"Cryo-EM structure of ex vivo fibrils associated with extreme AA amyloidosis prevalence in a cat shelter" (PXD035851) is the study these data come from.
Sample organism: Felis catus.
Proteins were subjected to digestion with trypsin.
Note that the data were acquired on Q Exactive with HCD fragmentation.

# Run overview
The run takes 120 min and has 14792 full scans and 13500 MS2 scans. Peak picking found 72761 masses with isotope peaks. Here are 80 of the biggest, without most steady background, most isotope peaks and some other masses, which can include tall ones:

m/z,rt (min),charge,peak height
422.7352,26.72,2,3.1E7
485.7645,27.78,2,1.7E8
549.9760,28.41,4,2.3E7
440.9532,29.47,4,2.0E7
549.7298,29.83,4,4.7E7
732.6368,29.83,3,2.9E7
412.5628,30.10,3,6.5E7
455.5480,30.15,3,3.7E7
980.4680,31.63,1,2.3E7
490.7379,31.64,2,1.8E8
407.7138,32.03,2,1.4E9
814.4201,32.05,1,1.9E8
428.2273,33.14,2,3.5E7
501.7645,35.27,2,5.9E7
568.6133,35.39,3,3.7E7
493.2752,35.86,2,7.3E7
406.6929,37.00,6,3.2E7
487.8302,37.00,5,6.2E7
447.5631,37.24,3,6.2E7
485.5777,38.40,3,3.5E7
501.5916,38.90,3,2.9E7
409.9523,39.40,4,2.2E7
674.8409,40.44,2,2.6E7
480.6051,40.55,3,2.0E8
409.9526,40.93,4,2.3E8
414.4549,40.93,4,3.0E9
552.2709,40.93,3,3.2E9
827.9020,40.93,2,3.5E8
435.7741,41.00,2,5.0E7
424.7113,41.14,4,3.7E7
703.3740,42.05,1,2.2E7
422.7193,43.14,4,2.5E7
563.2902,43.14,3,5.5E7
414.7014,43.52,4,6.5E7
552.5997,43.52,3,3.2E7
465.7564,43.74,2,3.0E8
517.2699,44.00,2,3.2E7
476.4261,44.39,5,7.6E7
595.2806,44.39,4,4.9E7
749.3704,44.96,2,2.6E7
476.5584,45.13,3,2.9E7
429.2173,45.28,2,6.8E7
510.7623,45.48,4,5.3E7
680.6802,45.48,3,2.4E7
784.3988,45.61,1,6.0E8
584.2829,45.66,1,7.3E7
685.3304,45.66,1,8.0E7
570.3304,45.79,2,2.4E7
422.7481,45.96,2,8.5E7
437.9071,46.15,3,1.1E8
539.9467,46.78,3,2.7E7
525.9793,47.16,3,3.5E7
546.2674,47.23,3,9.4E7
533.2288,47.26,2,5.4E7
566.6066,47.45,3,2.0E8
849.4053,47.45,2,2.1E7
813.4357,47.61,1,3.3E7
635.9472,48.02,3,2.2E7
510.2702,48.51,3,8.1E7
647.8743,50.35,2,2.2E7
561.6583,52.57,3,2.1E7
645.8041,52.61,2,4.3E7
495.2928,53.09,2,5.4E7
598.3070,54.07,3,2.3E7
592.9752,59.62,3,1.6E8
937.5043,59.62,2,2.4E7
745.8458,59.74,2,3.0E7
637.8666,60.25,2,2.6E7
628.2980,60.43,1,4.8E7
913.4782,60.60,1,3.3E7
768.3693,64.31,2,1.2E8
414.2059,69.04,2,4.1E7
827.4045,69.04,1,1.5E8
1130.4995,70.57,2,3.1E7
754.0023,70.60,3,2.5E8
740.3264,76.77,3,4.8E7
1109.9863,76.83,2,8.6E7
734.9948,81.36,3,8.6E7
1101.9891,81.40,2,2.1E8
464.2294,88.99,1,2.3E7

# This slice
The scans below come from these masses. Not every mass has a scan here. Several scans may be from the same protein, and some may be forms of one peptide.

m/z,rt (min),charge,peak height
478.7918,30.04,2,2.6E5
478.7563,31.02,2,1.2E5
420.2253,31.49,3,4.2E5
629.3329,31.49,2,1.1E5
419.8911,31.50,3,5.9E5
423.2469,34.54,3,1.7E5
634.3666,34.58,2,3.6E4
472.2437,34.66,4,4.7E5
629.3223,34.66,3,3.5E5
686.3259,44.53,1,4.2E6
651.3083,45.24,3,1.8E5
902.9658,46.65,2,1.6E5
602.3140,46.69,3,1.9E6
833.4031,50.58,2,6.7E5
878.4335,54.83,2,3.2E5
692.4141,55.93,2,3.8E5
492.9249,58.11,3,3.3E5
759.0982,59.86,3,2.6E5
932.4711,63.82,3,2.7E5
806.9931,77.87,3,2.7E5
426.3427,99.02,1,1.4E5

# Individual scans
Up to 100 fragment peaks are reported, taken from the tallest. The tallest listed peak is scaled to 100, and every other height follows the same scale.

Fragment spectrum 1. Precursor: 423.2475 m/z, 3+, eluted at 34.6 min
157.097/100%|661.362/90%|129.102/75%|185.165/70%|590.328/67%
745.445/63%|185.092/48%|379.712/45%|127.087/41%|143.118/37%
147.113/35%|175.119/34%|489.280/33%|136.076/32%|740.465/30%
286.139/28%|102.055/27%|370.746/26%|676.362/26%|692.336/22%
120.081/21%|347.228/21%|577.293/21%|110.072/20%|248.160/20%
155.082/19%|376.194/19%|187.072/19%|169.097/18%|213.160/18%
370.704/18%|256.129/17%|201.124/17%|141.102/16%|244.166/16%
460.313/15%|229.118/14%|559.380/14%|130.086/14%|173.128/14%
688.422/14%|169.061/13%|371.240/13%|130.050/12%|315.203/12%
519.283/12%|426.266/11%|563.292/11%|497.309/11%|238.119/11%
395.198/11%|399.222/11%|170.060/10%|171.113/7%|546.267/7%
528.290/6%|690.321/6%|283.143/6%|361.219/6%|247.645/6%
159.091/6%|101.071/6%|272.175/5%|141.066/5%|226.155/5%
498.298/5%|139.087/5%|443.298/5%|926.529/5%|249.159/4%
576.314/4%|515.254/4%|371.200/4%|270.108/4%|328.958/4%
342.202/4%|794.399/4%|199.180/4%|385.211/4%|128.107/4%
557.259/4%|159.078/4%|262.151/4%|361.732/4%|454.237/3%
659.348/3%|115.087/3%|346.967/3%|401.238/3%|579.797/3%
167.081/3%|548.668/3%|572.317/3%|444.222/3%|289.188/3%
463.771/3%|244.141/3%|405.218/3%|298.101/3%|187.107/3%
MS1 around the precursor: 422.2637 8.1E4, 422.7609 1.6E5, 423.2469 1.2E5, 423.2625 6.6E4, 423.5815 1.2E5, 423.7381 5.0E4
Candidate: IVEGEPSLKAPK
How sure: 0.99
Explained peaks:
E immonium	102.055
y1-H2O	129.102
y1-NH3	130.086
y1	147.113
a2	185.165
b2	213.160
y2-H2O	226.155
y2	244.166
y3	315.203
b3	342.202
y7-H2O++	361.732
b4	399.222
y4	443.298
y9++	463.771
y10-H2O++	519.283
y10++	528.290
y7	740.465
y9	926.529

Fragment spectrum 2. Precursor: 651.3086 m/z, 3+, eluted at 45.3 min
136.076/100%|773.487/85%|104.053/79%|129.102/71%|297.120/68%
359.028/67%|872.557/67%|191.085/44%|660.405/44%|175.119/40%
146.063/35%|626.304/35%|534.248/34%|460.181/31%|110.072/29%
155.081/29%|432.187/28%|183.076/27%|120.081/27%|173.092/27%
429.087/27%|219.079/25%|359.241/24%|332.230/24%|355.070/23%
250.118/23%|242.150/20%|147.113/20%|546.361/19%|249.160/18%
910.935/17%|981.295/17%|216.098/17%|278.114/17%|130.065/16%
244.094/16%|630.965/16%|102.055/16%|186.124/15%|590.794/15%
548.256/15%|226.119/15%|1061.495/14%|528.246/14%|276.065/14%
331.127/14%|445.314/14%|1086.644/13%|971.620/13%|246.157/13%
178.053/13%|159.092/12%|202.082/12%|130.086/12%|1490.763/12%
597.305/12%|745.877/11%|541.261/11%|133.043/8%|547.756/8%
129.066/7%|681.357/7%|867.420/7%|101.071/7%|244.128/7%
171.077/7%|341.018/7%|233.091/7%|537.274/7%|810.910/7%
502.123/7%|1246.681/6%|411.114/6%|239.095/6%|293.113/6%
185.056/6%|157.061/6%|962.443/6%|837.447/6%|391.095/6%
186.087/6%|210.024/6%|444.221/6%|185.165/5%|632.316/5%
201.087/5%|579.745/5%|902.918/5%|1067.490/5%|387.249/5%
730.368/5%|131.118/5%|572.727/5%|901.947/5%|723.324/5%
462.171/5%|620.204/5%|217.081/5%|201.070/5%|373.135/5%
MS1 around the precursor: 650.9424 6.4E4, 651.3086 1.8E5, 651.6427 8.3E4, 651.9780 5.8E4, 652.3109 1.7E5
Candidate: MSNEEDC[Carbamidomethyl]DVVINTLGKK
How sure: 0.99
Explained peaks:
E immonium	102.055
M immonium	104.053
y1-H2O	129.102
y1-NH3	130.086
C(cam) immonium	133.043
y1	147.113
a2	191.085
b2-H2O	201.070
b2	219.079
internal-SNE	331.127
y3	332.230
internal-NEE	373.135
y7++	387.249
internal-DC[Carbamidomethyl]D	391.095
y4	445.314
b4	462.171
y5	546.361
y6	660.405
y12++	681.357
y13++	745.877
y7	773.487
y15++	867.420
y8	872.557
y16-H2O++	901.947
y16++	910.935
y9	971.620
b8	981.295
y10	1086.644
y11	1246.681
y13	1490.763

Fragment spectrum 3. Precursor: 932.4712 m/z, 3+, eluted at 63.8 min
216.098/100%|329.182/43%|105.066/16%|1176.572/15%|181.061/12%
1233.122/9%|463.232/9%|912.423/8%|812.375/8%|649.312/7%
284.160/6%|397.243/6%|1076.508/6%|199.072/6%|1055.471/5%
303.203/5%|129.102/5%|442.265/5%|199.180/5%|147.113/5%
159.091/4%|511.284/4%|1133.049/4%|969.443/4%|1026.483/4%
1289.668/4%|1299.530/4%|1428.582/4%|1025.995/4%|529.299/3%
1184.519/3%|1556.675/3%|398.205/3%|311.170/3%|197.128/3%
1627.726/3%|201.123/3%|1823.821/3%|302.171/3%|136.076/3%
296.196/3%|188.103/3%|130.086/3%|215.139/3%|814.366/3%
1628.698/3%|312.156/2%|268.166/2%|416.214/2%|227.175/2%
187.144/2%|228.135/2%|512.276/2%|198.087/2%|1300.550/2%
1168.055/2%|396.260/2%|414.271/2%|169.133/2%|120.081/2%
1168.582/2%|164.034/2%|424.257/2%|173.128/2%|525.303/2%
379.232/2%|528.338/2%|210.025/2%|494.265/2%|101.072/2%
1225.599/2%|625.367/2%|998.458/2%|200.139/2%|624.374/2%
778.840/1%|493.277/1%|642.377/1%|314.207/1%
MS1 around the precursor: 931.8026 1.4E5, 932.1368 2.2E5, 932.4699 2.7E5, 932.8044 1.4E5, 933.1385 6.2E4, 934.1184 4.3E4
Candidate: SQIISLTLNPVAKEDEGWYWC[Carbamidomethyl]GVK via the M+2 peak
How sure: 0.99
Explained peaks:
Q immonium	101.072
y1-H2O	129.102
y1-NH3	130.086
Y immonium	136.076
y1	147.113
W immonium	159.091
internal-PV-CO	169.133
internal-IS-CO	173.128
internal-LT-CO	187.144
a2	188.103
internal-PV	197.128
b2-H2O	198.087
b2-NH3	199.072
internal-II-CO	199.180
internal-AK	200.139
internal-IS	201.123
internal-LT	215.139
b2	216.098
internal-II	227.175
internal-LN	228.135
internal-PVA	268.166
internal-SLT-H2O	284.160
internal-IIS-H2O	296.196
internal-SLT	302.171
y3	303.203
b3-H2O	311.170
b3-NH3	312.156
internal-IIS	314.207
b3	329.182
internal-PVAK	396.260
a4	414.271
b4-H2O	424.257
b4	442.265
y4	463.232
b5-H2O	511.284
b5-NH3	512.276
internal-PVAKE	525.303
b5	529.299
b6-H2O	624.374
b6-NH3	625.367
b6	642.377
y5	649.312
y12++	778.840
y6	812.375
y13++	814.366
y15++	912.423
y16++	969.443
y7	998.458
y17++	1025.995
y8	1055.471
y18++	1076.508
y19++	1133.049
y20-NH3++	1168.055
y20++	1176.572
y9	1184.519
y21++	1233.122
y22++	1289.668
y10	1299.530
y11	1428.582
y12	1556.675
y13	1627.726
y15	1823.821

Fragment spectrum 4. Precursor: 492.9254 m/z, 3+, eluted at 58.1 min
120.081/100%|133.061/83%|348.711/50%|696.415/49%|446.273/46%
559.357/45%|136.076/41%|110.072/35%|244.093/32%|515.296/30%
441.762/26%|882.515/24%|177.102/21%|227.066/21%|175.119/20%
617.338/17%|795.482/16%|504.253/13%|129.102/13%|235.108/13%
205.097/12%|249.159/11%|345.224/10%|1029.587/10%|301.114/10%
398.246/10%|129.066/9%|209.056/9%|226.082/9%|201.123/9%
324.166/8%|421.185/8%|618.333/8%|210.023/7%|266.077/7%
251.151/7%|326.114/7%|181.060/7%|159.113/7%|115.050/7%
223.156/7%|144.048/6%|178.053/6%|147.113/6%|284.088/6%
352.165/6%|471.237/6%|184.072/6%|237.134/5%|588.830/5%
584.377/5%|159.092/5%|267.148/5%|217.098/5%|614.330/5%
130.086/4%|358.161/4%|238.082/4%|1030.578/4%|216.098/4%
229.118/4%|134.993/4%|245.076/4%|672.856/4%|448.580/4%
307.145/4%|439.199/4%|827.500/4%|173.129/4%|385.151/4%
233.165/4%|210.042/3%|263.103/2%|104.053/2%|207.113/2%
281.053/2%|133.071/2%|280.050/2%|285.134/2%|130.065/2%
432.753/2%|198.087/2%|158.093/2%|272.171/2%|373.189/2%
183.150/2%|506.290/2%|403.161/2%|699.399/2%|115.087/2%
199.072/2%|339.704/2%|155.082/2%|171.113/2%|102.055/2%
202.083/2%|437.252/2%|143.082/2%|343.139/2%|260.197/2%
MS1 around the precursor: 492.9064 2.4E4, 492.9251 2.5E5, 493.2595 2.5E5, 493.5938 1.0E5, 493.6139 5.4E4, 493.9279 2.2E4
Candidate: DQGFFSVHITGLR
How sure: 0.99
Explained peaks:
H immonium	110.072
F immonium	120.081
y1-NH3	158.093
internal-GL	171.113
y1	175.119
internal-GF-CO	177.102
internal-GF	205.097
internal-FS-CO	207.113
a2	216.098
internal-FS-H2O	217.098
internal-HI-CO	223.156
b2-H2O	226.082
b2-NH3	227.066
internal-FS	235.108
internal-VH	237.134
b2	244.093
internal-HI	251.151
b3-NH3	284.088
b3	301.114
internal-SVH	324.166
y6-H2O++	339.704
y3	345.224
y6++	348.711
internal-GFF	352.165
y7++	398.246
y8-H2O++	432.753
internal-SVHI	437.252
internal-GFFS	439.199
y8++	441.762
y4	446.273
internal-FSVH	471.237
y9-H2O++	506.290
y9++	515.296
y5	559.357
y10++	588.830
y11++	617.338
y12-NH3++	672.856
y6	696.415
y7	795.482
y8	882.515
y9	1029.587

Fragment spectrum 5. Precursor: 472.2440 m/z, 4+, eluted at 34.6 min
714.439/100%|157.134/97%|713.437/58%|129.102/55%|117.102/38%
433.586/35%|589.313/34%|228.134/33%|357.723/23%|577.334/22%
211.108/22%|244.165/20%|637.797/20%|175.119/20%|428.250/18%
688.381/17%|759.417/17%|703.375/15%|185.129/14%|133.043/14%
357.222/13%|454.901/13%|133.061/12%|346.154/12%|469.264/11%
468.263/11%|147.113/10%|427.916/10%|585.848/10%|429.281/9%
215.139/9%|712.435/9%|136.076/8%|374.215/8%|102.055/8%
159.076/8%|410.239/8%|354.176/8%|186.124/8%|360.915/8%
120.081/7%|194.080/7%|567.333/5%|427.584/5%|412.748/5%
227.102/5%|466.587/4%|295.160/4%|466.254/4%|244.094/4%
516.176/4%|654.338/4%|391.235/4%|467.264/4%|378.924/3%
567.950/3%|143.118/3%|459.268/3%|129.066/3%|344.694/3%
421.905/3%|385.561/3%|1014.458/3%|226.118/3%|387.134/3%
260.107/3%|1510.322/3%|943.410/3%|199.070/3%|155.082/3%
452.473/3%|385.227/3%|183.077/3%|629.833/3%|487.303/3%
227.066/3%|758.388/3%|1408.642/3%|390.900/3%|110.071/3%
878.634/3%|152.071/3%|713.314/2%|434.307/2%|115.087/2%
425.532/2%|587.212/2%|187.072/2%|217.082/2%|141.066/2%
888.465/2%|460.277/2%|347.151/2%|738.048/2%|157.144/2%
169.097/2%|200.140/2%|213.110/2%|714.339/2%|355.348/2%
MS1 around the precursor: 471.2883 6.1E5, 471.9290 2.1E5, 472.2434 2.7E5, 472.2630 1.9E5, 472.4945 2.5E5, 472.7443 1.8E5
Candidate: AIGEKLPEC[Carbamidomethyl]EAVC[Carbamidomethyl]GKPK
How sure: 0.99
Explained peaks:
E immonium	102.055
y1-H2O	129.102
C(cam) immonium	133.043
y1	147.113
a2	157.134
b2	185.129
y2	244.165
y5++	295.160
y6++	344.694
internal-C[Carbamidomethyl]GK	346.154
internal-PEC[Carbamidomethyl]	387.134
y11+++	425.532
internal-IGEK	428.250
y4	429.281
internal-PEC[Carbamidomethyl]E	516.176
y15+++	567.950
internal-PEC[Carbamidomethyl]EA	587.212
y5	589.313
y11++	637.797
y6	688.381
y13++	758.388
y7	759.417
y8	888.465

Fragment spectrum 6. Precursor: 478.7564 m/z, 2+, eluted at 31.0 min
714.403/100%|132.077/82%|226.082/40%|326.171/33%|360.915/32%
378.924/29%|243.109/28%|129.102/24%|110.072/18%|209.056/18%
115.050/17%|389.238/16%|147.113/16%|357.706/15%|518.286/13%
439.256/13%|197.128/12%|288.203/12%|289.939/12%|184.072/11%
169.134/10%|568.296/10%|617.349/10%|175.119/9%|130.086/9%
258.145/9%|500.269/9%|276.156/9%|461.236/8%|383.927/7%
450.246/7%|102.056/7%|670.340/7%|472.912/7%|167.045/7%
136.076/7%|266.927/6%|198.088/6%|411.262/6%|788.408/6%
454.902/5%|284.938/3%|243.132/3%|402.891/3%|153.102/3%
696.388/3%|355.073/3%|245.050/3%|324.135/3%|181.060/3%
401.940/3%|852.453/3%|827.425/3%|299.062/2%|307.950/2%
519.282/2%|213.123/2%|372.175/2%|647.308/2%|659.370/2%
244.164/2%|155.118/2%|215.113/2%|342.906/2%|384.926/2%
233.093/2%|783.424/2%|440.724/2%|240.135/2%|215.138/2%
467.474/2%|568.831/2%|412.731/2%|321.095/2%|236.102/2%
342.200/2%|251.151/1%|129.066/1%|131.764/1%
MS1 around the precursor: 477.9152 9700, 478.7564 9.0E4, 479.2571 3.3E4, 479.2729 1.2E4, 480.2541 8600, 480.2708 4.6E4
Candidate: NQPVEIEK
How sure: 0.99
Explained peaks:
E immonium	102.056
y1-H2O	129.102
y1-NH3	130.086
y1	147.113
a2	215.113
b2-NH3	226.082
b2	243.109
y2-H2O	258.145
y2	276.156
internal-PVE	326.171
internal-VEI	342.200
y6++	357.706
internal-EIE	372.175
y3	389.238
y7-H2O++	412.731
internal-PVEI	439.256
y4-H2O	500.269
y4	518.286
internal-PVEIE	568.296
y5	617.349
y6-H2O	696.388
y6	714.403

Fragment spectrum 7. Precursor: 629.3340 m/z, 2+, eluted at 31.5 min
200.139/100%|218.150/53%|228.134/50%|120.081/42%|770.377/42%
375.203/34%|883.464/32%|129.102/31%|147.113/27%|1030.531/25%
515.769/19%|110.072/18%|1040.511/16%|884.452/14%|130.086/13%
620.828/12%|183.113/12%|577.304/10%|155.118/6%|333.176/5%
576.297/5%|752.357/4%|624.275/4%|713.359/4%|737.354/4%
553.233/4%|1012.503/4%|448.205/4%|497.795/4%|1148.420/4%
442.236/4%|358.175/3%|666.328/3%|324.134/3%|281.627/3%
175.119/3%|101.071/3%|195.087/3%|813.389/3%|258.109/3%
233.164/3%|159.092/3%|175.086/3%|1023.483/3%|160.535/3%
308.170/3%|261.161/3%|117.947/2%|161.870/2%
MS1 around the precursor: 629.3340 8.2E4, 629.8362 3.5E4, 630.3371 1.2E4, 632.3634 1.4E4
Candidate: NLFLGHKDDAK
How sure: 0.99
Explained peaks:
H immonium	110.072
F immonium	120.081
y1-H2O	129.102
y1-NH3	130.086
y1	147.113
internal-GH	195.087
a2	200.139
y2	218.150
b2	228.134
internal-LF-CO	233.164
internal-LF	261.161
internal-LGH	308.170
y3	333.176
b3-NH3	358.175
b3	375.203
y8++	442.236
y4	448.205
y9++	515.769
y5	576.297
y6	713.359
y7	770.377
y8	883.464
b9-NH3	1023.483
y9	1030.531
b9	1040.511

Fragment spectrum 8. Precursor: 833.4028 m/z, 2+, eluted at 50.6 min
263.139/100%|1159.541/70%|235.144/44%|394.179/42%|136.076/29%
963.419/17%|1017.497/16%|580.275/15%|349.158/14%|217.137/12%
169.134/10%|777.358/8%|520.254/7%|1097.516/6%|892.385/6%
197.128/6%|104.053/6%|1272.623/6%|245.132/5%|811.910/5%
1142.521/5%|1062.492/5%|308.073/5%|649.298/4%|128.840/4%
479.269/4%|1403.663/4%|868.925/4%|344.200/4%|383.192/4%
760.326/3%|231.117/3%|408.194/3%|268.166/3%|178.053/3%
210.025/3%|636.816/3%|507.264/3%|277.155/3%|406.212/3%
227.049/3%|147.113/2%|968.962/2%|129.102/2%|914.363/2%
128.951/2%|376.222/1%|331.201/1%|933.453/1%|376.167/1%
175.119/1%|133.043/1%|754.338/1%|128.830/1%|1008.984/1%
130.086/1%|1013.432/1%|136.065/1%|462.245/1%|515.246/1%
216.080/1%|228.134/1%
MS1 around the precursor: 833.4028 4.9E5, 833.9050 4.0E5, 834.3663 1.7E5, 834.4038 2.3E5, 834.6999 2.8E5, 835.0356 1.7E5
Candidate: YVMLPVADQENC[Carbamidomethyl]VK
How sure: 0.99
Explained peaks:
M immonium	104.053
y1-H2O	129.102
y1-NH3	130.086
C(cam) immonium	133.043
Y immonium	136.076
y1	147.113
internal-PV-CO	169.134
internal-PV	197.128
internal-ML-CO	217.137
internal-VM	231.117
a2	235.144
internal-ML	245.132
b2	263.139
internal-PVA	268.166
internal-VML	344.200
b3-H2O	376.167
internal-PVAD	383.192
b3	394.179
y3	406.212
a4	479.269
b4	507.264
y4	520.254
y10++	580.275
y11++	636.816
y5	649.298
y6-NH3	760.326
y6	777.358
y7	892.385
y8	963.419
y9	1062.492
y10-NH3	1142.521
y10	1159.541
y11	1272.623
y12	1403.663

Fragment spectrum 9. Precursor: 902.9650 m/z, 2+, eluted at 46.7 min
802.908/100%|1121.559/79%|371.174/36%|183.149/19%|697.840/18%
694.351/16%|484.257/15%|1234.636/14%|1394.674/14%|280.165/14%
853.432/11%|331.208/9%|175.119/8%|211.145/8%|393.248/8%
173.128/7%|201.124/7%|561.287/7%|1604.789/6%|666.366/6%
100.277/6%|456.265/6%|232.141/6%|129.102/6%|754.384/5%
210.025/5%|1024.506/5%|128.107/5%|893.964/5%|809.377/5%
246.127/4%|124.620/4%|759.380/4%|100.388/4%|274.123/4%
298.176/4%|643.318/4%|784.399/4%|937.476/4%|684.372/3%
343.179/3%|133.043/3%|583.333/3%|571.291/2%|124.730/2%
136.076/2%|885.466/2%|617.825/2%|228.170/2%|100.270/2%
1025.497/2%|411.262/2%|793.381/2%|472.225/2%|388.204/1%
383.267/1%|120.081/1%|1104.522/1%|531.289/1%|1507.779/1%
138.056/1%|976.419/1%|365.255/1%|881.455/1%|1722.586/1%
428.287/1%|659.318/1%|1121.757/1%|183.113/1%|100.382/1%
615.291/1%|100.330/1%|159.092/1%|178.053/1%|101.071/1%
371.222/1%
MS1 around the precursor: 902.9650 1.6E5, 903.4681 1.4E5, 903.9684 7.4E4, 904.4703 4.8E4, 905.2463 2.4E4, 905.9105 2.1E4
Candidate: VTPIC[Carbamidomethyl]LPSKDYAEVGR
How sure: 0.99
Explained peaks:
C(cam) immonium	133.043
Y immonium	136.076
a2	173.128
y1	175.119
b2-H2O	183.113
internal-PI-CO	183.149
b2	201.124
internal-PI	211.145
y2	232.141
internal-IC[Carbamidomethyl]-CO	246.127
internal-IC[Carbamidomethyl]	274.123
b3-H2O	280.165
b3	298.176
y3	331.208
internal-PIC[Carbamidomethyl]	371.174
a4	383.267
b4-H2O	393.248
b4	411.262
internal-TPIC[Carbamidomethyl]	472.225
internal-PIC[Carbamidomethyl]L	484.257
y5	531.289
y10++	561.287
b5	571.291
y11++	617.825
b6-H2O	666.366
b6	684.372
y6	694.351
y12++	697.840
y13++	754.384
y14++	802.908
y7	809.377
y15++	853.432
prec-H2O++	893.964
y8	937.476
y9	1024.506
y10-NH3	1104.522
y10	1121.559
y11	1234.636
y12	1394.674

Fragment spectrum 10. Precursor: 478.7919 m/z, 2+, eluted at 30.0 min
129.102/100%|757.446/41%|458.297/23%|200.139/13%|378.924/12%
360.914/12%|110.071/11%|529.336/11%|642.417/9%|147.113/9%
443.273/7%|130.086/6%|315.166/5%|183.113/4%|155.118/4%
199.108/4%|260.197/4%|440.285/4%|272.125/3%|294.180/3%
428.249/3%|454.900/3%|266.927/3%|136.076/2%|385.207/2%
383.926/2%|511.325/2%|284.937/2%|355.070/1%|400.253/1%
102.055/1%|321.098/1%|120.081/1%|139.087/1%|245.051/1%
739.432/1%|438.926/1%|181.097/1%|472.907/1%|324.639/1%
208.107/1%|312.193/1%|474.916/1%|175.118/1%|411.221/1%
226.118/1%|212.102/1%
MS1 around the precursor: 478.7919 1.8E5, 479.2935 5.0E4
Candidate: AKDIAPTLK
How sure: 0.99
Explained peaks:
y1-H2O	129.102
y1-NH3	130.086
y1	147.113
internal-PT-H2O	181.097
b2-NH3	183.113
internal-PT	199.108
b2	200.139
y2	260.197
internal-PTL-H2O	294.180
internal-PTL	312.193
b3	315.166
a4	400.253
b4-NH3	411.221
b4	428.249
y4-H2O	440.285
y8++	443.273
y4	458.297
y5-H2O	511.325
y5	529.336
y6	642.417
y7-H2O	739.432
y7	757.446

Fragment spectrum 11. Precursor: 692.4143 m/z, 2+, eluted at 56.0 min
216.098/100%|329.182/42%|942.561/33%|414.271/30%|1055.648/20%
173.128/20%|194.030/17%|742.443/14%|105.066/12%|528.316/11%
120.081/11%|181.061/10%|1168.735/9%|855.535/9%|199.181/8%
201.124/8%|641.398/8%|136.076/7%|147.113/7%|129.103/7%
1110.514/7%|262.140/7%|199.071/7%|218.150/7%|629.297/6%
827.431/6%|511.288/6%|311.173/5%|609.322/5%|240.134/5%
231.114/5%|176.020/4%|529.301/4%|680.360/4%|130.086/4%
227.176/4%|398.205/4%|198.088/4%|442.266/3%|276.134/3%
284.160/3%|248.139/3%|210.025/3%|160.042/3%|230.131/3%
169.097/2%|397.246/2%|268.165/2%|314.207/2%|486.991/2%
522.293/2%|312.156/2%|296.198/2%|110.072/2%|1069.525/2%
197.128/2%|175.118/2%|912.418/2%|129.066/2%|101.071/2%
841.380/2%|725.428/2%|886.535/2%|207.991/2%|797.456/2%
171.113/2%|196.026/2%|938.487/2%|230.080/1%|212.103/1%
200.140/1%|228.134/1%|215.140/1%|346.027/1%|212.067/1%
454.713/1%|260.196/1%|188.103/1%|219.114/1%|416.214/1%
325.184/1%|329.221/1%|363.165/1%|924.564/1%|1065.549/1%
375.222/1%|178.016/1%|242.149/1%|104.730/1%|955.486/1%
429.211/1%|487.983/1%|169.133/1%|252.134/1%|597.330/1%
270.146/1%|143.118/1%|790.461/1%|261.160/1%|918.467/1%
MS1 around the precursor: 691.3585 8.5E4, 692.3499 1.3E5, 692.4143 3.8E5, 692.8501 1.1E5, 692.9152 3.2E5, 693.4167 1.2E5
Candidate: SQIISLTLNPVAK
How sure: 0.99
Explained peaks:
Q immonium	101.071
y1-H2O	129.103
y1-NH3	130.086
internal-VA-CO	143.118
y1	147.113
internal-PV-CO	169.133
internal-VA	171.113
a2	188.103
internal-PV	197.128
b2-H2O	198.088
b2-NH3	199.071
internal-II-CO	199.181
y2-H2O	200.140
y2-NH3	201.124
internal-NP	212.103
internal-LT	215.140
b2	216.098
y2	218.150
internal-II	227.176
internal-LN	228.134
internal-QI	242.149
internal-PVA	268.165
internal-IIS-H2O	296.198
b3-H2O	311.173
b3-NH3	312.156
internal-IIS	314.207
internal-LNP	325.184
b3	329.182
y4-NH3	397.246
y4	414.271
b4	442.266
b5-H2O	511.288
y5	528.316
b5	529.301
y6	641.398
y7	742.443
y8	855.535
y9	942.561
y10	1055.648
y11	1168.735

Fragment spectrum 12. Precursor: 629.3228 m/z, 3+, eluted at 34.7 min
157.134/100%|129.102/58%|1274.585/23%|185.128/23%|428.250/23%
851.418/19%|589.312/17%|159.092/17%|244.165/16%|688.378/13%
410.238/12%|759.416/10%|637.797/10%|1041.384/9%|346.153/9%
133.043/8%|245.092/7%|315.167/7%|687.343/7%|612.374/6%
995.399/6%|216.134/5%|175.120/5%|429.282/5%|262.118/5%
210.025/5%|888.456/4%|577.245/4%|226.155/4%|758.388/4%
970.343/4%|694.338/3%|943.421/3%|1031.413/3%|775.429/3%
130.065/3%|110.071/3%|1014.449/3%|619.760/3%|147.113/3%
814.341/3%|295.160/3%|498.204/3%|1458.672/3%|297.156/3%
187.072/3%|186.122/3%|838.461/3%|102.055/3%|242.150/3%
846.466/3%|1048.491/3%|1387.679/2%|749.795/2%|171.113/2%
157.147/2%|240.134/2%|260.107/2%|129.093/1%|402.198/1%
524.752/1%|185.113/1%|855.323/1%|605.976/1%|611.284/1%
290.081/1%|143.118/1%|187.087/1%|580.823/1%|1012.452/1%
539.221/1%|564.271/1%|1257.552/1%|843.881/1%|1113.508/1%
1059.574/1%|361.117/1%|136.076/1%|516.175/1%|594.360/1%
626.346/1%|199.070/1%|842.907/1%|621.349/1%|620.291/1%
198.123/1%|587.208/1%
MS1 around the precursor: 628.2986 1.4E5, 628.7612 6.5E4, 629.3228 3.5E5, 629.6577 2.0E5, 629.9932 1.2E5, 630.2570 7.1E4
Same neutral mass as scan 5, in a different charge state and at about the same time. Recurring here: scan 5's y4, y5, y5++, y6, y7, y8, y11++ and y13++.
Candidate: AIGEKLPEC[Carbamidomethyl]EAVC[Carbamidomethyl]GKPK
How sure: 0.99
Explained peaks:
E immonium	102.055
y1-H2O	129.102
C(cam) immonium	133.043
internal-IG-CO	143.118
y1	147.113
a2	157.134
internal-IG	171.113
b2	185.128
internal-GK	186.122
internal-GE	187.072
y2-H2O	226.155
b3	242.150
y2	244.165
internal-VC[Carbamidomethyl]	260.107
internal-EC[Carbamidomethyl]	290.081
y5++	295.160
internal-GEK-H2O	297.156
internal-GEK	315.167
internal-C[Carbamidomethyl]GK	346.153
internal-C[Carbamidomethyl]EA	361.117
internal-IGEK	428.250
y4	429.282
internal-PEC[Carbamidomethyl]E	516.175
y9++	524.752
b10++	564.271
y5	589.312
b6-H2O	594.360
b6	612.374
y11++	637.797
y6	688.378
y12++	694.338
y13++	758.388
y7	759.416
b8	838.461
y15-NH3++	842.907
y15++	851.418
y8	888.456
y9	1048.491
y11-NH3	1257.552
y11	1274.585
y12	1387.679

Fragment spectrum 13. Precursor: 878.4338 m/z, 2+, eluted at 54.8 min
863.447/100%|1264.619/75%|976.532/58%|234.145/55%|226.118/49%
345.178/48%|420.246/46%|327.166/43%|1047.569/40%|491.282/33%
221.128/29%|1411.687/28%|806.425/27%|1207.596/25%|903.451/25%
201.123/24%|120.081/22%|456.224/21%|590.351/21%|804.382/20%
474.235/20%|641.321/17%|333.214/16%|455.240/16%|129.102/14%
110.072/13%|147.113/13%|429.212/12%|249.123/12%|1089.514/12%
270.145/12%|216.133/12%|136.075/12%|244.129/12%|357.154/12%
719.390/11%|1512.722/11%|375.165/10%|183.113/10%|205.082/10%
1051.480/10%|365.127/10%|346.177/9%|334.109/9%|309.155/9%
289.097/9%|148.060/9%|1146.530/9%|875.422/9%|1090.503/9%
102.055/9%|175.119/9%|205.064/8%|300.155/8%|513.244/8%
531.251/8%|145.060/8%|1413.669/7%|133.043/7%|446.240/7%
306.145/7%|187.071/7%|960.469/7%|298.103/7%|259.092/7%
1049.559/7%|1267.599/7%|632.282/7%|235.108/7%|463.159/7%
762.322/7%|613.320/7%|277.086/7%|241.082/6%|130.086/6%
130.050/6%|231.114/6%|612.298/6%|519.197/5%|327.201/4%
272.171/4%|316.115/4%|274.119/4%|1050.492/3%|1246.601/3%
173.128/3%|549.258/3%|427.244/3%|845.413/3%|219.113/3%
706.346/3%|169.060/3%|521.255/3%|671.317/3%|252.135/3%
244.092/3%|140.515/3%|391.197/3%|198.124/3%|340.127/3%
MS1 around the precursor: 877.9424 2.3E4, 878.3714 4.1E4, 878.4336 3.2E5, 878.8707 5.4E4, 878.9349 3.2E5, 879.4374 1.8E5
Candidate: GSVTFGC[Carbamidomethyl]ALGSEVASVSK
How sure: 0.99
Explained peaks:
E immonium	102.055
F immonium	120.081
y1-H2O	129.102
y1-NH3	130.086
C(cam) immonium	133.043
b2	145.060
y1	147.113
internal-VT-CO	173.128
internal-VT-H2O	183.113
internal-VT	201.123
a3	216.133
internal-TF-CO	221.128
b3-H2O	226.118
internal-TF-H2O	231.114
y2	234.145
b3	244.129
internal-TF	249.123
internal-GC[Carbamidomethyl]A	289.097
internal-EVA	300.155
internal-TFG	306.145
b4-H2O	327.166
y3	333.214
b4	345.178
internal-FGC[Carbamidomethyl]	365.127
y4	420.246
b5-H2O	474.235
y5	491.282
b6-H2O	531.251
y6	590.351
y14++	706.346
y7	719.390
b8-H2O	762.322
y8	806.425
y9	863.447
y10	976.532
y11	1047.569
y12	1207.596
y13-H2O	1246.601
y13	1264.619
y14	1411.687
y15	1512.722

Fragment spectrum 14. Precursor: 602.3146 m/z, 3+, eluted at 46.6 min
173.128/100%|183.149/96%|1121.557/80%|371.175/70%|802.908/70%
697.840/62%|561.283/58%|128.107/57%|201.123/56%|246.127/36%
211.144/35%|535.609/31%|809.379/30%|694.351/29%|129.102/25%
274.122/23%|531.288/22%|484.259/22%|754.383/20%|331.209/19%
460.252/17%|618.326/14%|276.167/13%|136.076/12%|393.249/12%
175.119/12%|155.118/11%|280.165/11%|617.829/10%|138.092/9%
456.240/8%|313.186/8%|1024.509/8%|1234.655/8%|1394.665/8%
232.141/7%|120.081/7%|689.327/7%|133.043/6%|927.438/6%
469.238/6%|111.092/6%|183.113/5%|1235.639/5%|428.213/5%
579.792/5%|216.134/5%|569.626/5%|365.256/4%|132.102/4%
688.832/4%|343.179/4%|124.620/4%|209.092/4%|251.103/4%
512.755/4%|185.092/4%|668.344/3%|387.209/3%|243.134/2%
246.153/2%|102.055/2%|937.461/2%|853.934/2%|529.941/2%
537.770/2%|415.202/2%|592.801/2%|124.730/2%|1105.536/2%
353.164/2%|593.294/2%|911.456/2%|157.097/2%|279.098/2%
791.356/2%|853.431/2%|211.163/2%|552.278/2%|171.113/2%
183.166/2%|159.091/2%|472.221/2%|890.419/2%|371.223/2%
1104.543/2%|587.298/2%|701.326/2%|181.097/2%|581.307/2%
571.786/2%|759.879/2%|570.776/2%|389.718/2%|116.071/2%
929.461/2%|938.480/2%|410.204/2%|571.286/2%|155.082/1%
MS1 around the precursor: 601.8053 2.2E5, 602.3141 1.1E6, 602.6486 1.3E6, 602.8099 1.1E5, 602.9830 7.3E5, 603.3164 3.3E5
Same neutral mass as scan 9, at another charge and at about the same time. Recurring here: that scan's y10++, y11, y11++, y12, y12++, y13++, y14++ and y15++.
Candidate: VTPIC[Carbamidomethyl]LPSKDYAEVGR
How sure: 0.99
Explained peaks:
E immonium	102.055
internal-VG-CO	129.102
C(cam) immonium	133.043
Y immonium	136.076
internal-VG	157.097
a2	173.128
y1	175.119
b2-H2O	183.113
internal-PI-CO	183.149
internal-PS	185.092
b2	201.123
internal-PI	211.144
internal-SK	216.134
y2	232.141
internal-IC[Carbamidomethyl]-CO	246.127
internal-DY-CO	251.103
internal-IC[Carbamidomethyl]	274.122
internal-DY	279.098
b3-H2O	280.165
internal-PSK	313.186
y3	331.209
internal-PIC[Carbamidomethyl]	371.175
internal-IC[Carbamidomethyl]L	387.209
b4-H2O	393.249
internal-PSKD	428.213
y4	460.252
y8++	469.238
internal-TPIC[Carbamidomethyl]	472.221
internal-PIC[Carbamidomethyl]L	484.259
y9++	512.755
y5	531.288
y14+++	535.609
y10-H2O++	552.278
y10++	561.283
b5	571.286
internal-PIC[Carbamidomethyl]LP	581.307
y11++	617.829
y11++ M+1	618.326
internal-PIC[Carbamidomethyl]LPS	668.344
y12-H2O++	688.832
y12-NH3++	689.327
y6	694.351
y12++	697.840
y13++	754.383
y14++	802.908
y7	809.379
y15++	853.431
y15++ M+1	853.934
y9	1024.509
y10	1121.557
y11	1234.655
y12	1394.665

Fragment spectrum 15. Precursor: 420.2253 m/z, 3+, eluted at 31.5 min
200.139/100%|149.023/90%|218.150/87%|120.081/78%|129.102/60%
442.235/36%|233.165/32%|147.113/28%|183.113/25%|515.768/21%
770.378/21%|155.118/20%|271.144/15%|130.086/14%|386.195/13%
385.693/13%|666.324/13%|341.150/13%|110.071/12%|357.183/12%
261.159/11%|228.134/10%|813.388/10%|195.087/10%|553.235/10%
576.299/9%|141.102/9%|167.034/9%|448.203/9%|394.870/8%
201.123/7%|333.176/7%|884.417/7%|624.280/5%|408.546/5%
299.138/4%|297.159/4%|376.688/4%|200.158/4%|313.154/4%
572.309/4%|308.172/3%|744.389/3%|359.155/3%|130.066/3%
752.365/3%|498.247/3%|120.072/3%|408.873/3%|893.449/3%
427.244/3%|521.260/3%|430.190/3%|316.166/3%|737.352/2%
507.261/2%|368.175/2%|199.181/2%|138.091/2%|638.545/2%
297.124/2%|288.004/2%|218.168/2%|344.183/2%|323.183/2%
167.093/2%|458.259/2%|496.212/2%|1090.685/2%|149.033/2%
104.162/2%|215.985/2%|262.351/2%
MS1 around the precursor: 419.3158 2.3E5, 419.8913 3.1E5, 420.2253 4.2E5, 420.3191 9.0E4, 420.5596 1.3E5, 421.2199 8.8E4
Candidate: NLFLGHKDDAK via the M+1 peak
How sure: 0.99
Explained peaks:
H immonium	110.071
F immonium	120.081
y1-H2O	129.102
y1-NH3	130.086
y1	147.113
y3++	167.093
internal-GH	195.087
a2	200.139
y2-NH3	201.123
y2	218.150
b2	228.134
internal-LF-CO	233.165
internal-LF	261.159
internal-LGH	308.172
internal-GHK	323.183
y3	333.176
y9+++	344.183
y6++	357.183
internal-KDD	359.155
y7-H2O++	376.688
y7++	385.693
y7++ M+1	386.195
y4-H2O	430.190
y8++	442.235
y4	448.203
internal-HKDD	496.212
y9-NH3++	507.261
y9++	515.768
y10++	572.309
y5	576.299
y7-H2O	752.365
y7	770.378

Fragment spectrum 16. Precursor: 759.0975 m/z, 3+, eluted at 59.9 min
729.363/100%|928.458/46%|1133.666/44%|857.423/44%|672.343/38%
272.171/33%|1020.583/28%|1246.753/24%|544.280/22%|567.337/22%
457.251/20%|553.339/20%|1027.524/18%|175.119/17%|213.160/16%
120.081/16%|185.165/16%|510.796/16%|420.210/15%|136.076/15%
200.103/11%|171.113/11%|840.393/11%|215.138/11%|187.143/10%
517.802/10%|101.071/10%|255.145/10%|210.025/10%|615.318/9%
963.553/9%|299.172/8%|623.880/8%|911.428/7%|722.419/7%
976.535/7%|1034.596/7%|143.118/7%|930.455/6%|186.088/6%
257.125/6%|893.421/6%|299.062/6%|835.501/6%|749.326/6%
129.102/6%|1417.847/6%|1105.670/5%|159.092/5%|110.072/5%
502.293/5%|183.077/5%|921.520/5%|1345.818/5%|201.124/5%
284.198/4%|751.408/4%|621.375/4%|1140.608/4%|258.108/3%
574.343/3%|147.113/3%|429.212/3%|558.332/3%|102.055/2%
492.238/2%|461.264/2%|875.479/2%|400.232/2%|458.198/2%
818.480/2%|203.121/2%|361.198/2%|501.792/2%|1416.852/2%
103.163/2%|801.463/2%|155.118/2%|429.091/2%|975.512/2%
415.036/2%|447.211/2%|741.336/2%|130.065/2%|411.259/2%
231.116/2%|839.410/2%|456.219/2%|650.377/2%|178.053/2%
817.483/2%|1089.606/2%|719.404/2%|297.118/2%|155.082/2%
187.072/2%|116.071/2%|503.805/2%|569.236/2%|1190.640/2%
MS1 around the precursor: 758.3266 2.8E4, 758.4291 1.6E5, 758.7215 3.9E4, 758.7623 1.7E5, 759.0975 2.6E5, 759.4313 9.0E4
Candidate: VLSALHTIQGLLVAQGGASGQPR via the M+2 peak
How sure: 0.98
Explained peaks:
Q immonium	101.071
H immonium	110.072
internal-GL-CO	143.118
internal-GL	171.113
y1	175.119
a2	185.165
internal-QG	186.088
internal-TI-CO	187.143
internal-AQ	200.103
internal-LS	201.124
b2	213.160
internal-TI	215.138
y2-NH3	255.145
internal-AQG	257.125
y2	272.171
internal-GLL	284.198
internal-IQG	299.172
y3	400.232
y9-H2O++	420.210
y9++	429.212
y10-NH3++	456.219
y4	457.251
b10-H2O++	501.792
b10-H2O++ M+1	502.293
b10++	510.796
y5	544.280
b11-H2O++	558.332
b11++	567.337
y6	615.318
b6	621.375
b12++	623.880
y7	672.343
b7	722.419
y8	729.363
b16++	801.463
b8-H2O	817.483
b8-H2O M+1	818.480
b8	835.501
y9-H2O	839.410
y9-NH3	840.393
y9	857.423
y10-NH3	911.428
y10	928.458
b9	963.553
b10	1020.583
y11	1027.524
a11	1105.670
b11	1133.666
y12	1140.608
b12	1246.753
b13	1345.818
b14	1416.852
b14 M+1	1417.847

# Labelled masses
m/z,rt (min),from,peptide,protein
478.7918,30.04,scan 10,AKDIAPTLK,Haptoglobin (A0ABI7WBJ1)
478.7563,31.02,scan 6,NQPVEIEK,Haptoglobin (A0ABI7WBJ1)
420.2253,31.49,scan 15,NLFLGHKDDAK via the M+1 peak,Haptoglobin (A0ABI7WBJ1)
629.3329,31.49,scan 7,NLFLGHKDDAK,Haptoglobin (A0ABI7WBJ1)
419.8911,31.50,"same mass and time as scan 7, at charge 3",NLFLGHKDDAK,Haptoglobin (A0ABI7WBJ1)
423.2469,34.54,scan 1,IVEGEPSLKAPK,PIGR
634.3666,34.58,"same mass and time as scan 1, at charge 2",IVEGEPSLKAPK,PIGR
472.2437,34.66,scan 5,AIGEKLPEC[Carbamidomethyl]EAVC[Carbamidomethyl]GKPK,Haptoglobin (A0ABI7WBJ1)
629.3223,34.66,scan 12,AIGEKLPEC[Carbamidomethyl]EAVC[Carbamidomethyl]GKPK,Haptoglobin (A0ABI7WBJ1)
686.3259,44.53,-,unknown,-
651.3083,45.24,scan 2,MSNEEDC[Carbamidomethyl]DVVINTLGKK,PIGR
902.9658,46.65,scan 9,VTPIC[Carbamidomethyl]LPSKDYAEVGR,Haptoglobin (A0ABI7WBJ1)
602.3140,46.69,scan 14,VTPIC[Carbamidomethyl]LPSKDYAEVGR,Haptoglobin (A0ABI7WBJ1)
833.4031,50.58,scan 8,YVMLPVADQENC[Carbamidomethyl]VK,Haptoglobin (A0ABI7WBJ1)
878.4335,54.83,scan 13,GSVTFGC[Carbamidomethyl]ALGSEVASVSK,PIGR
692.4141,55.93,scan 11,SQIISLTLNPVAK,PIGR
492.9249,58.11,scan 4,DQGFFSVHITGLR,PIGR
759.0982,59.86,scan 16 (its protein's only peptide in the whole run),VLSALHTIQGLLVAQGGASGQPR via the M+2 peak,AGT (rests on one peptide)
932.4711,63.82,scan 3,SQIISLTLNPVAKEDEGWYWC[Carbamidomethyl]GVK via the M+2 peak,PIGR
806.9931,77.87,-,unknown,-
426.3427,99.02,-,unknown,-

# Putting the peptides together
- Scans 1, 2, 3, 4, 11 and 13: 6 peptides of Polymeric immunoglobulin receptor (PIGR, A0ABI7W8F2). These scans cover residues 251-268, 273-289, 303-315, 456-467 and 523-546 of its 760 residues.
- Scans 5, 6, 7, 8, 9, 10, 12, 14 and 15: 6 peptides of Haptoglobin (A0ABI7WBJ1). These scans cover residues 78-94, 144-163, 169-176, 203-218 and 239-252 of its 347 residues.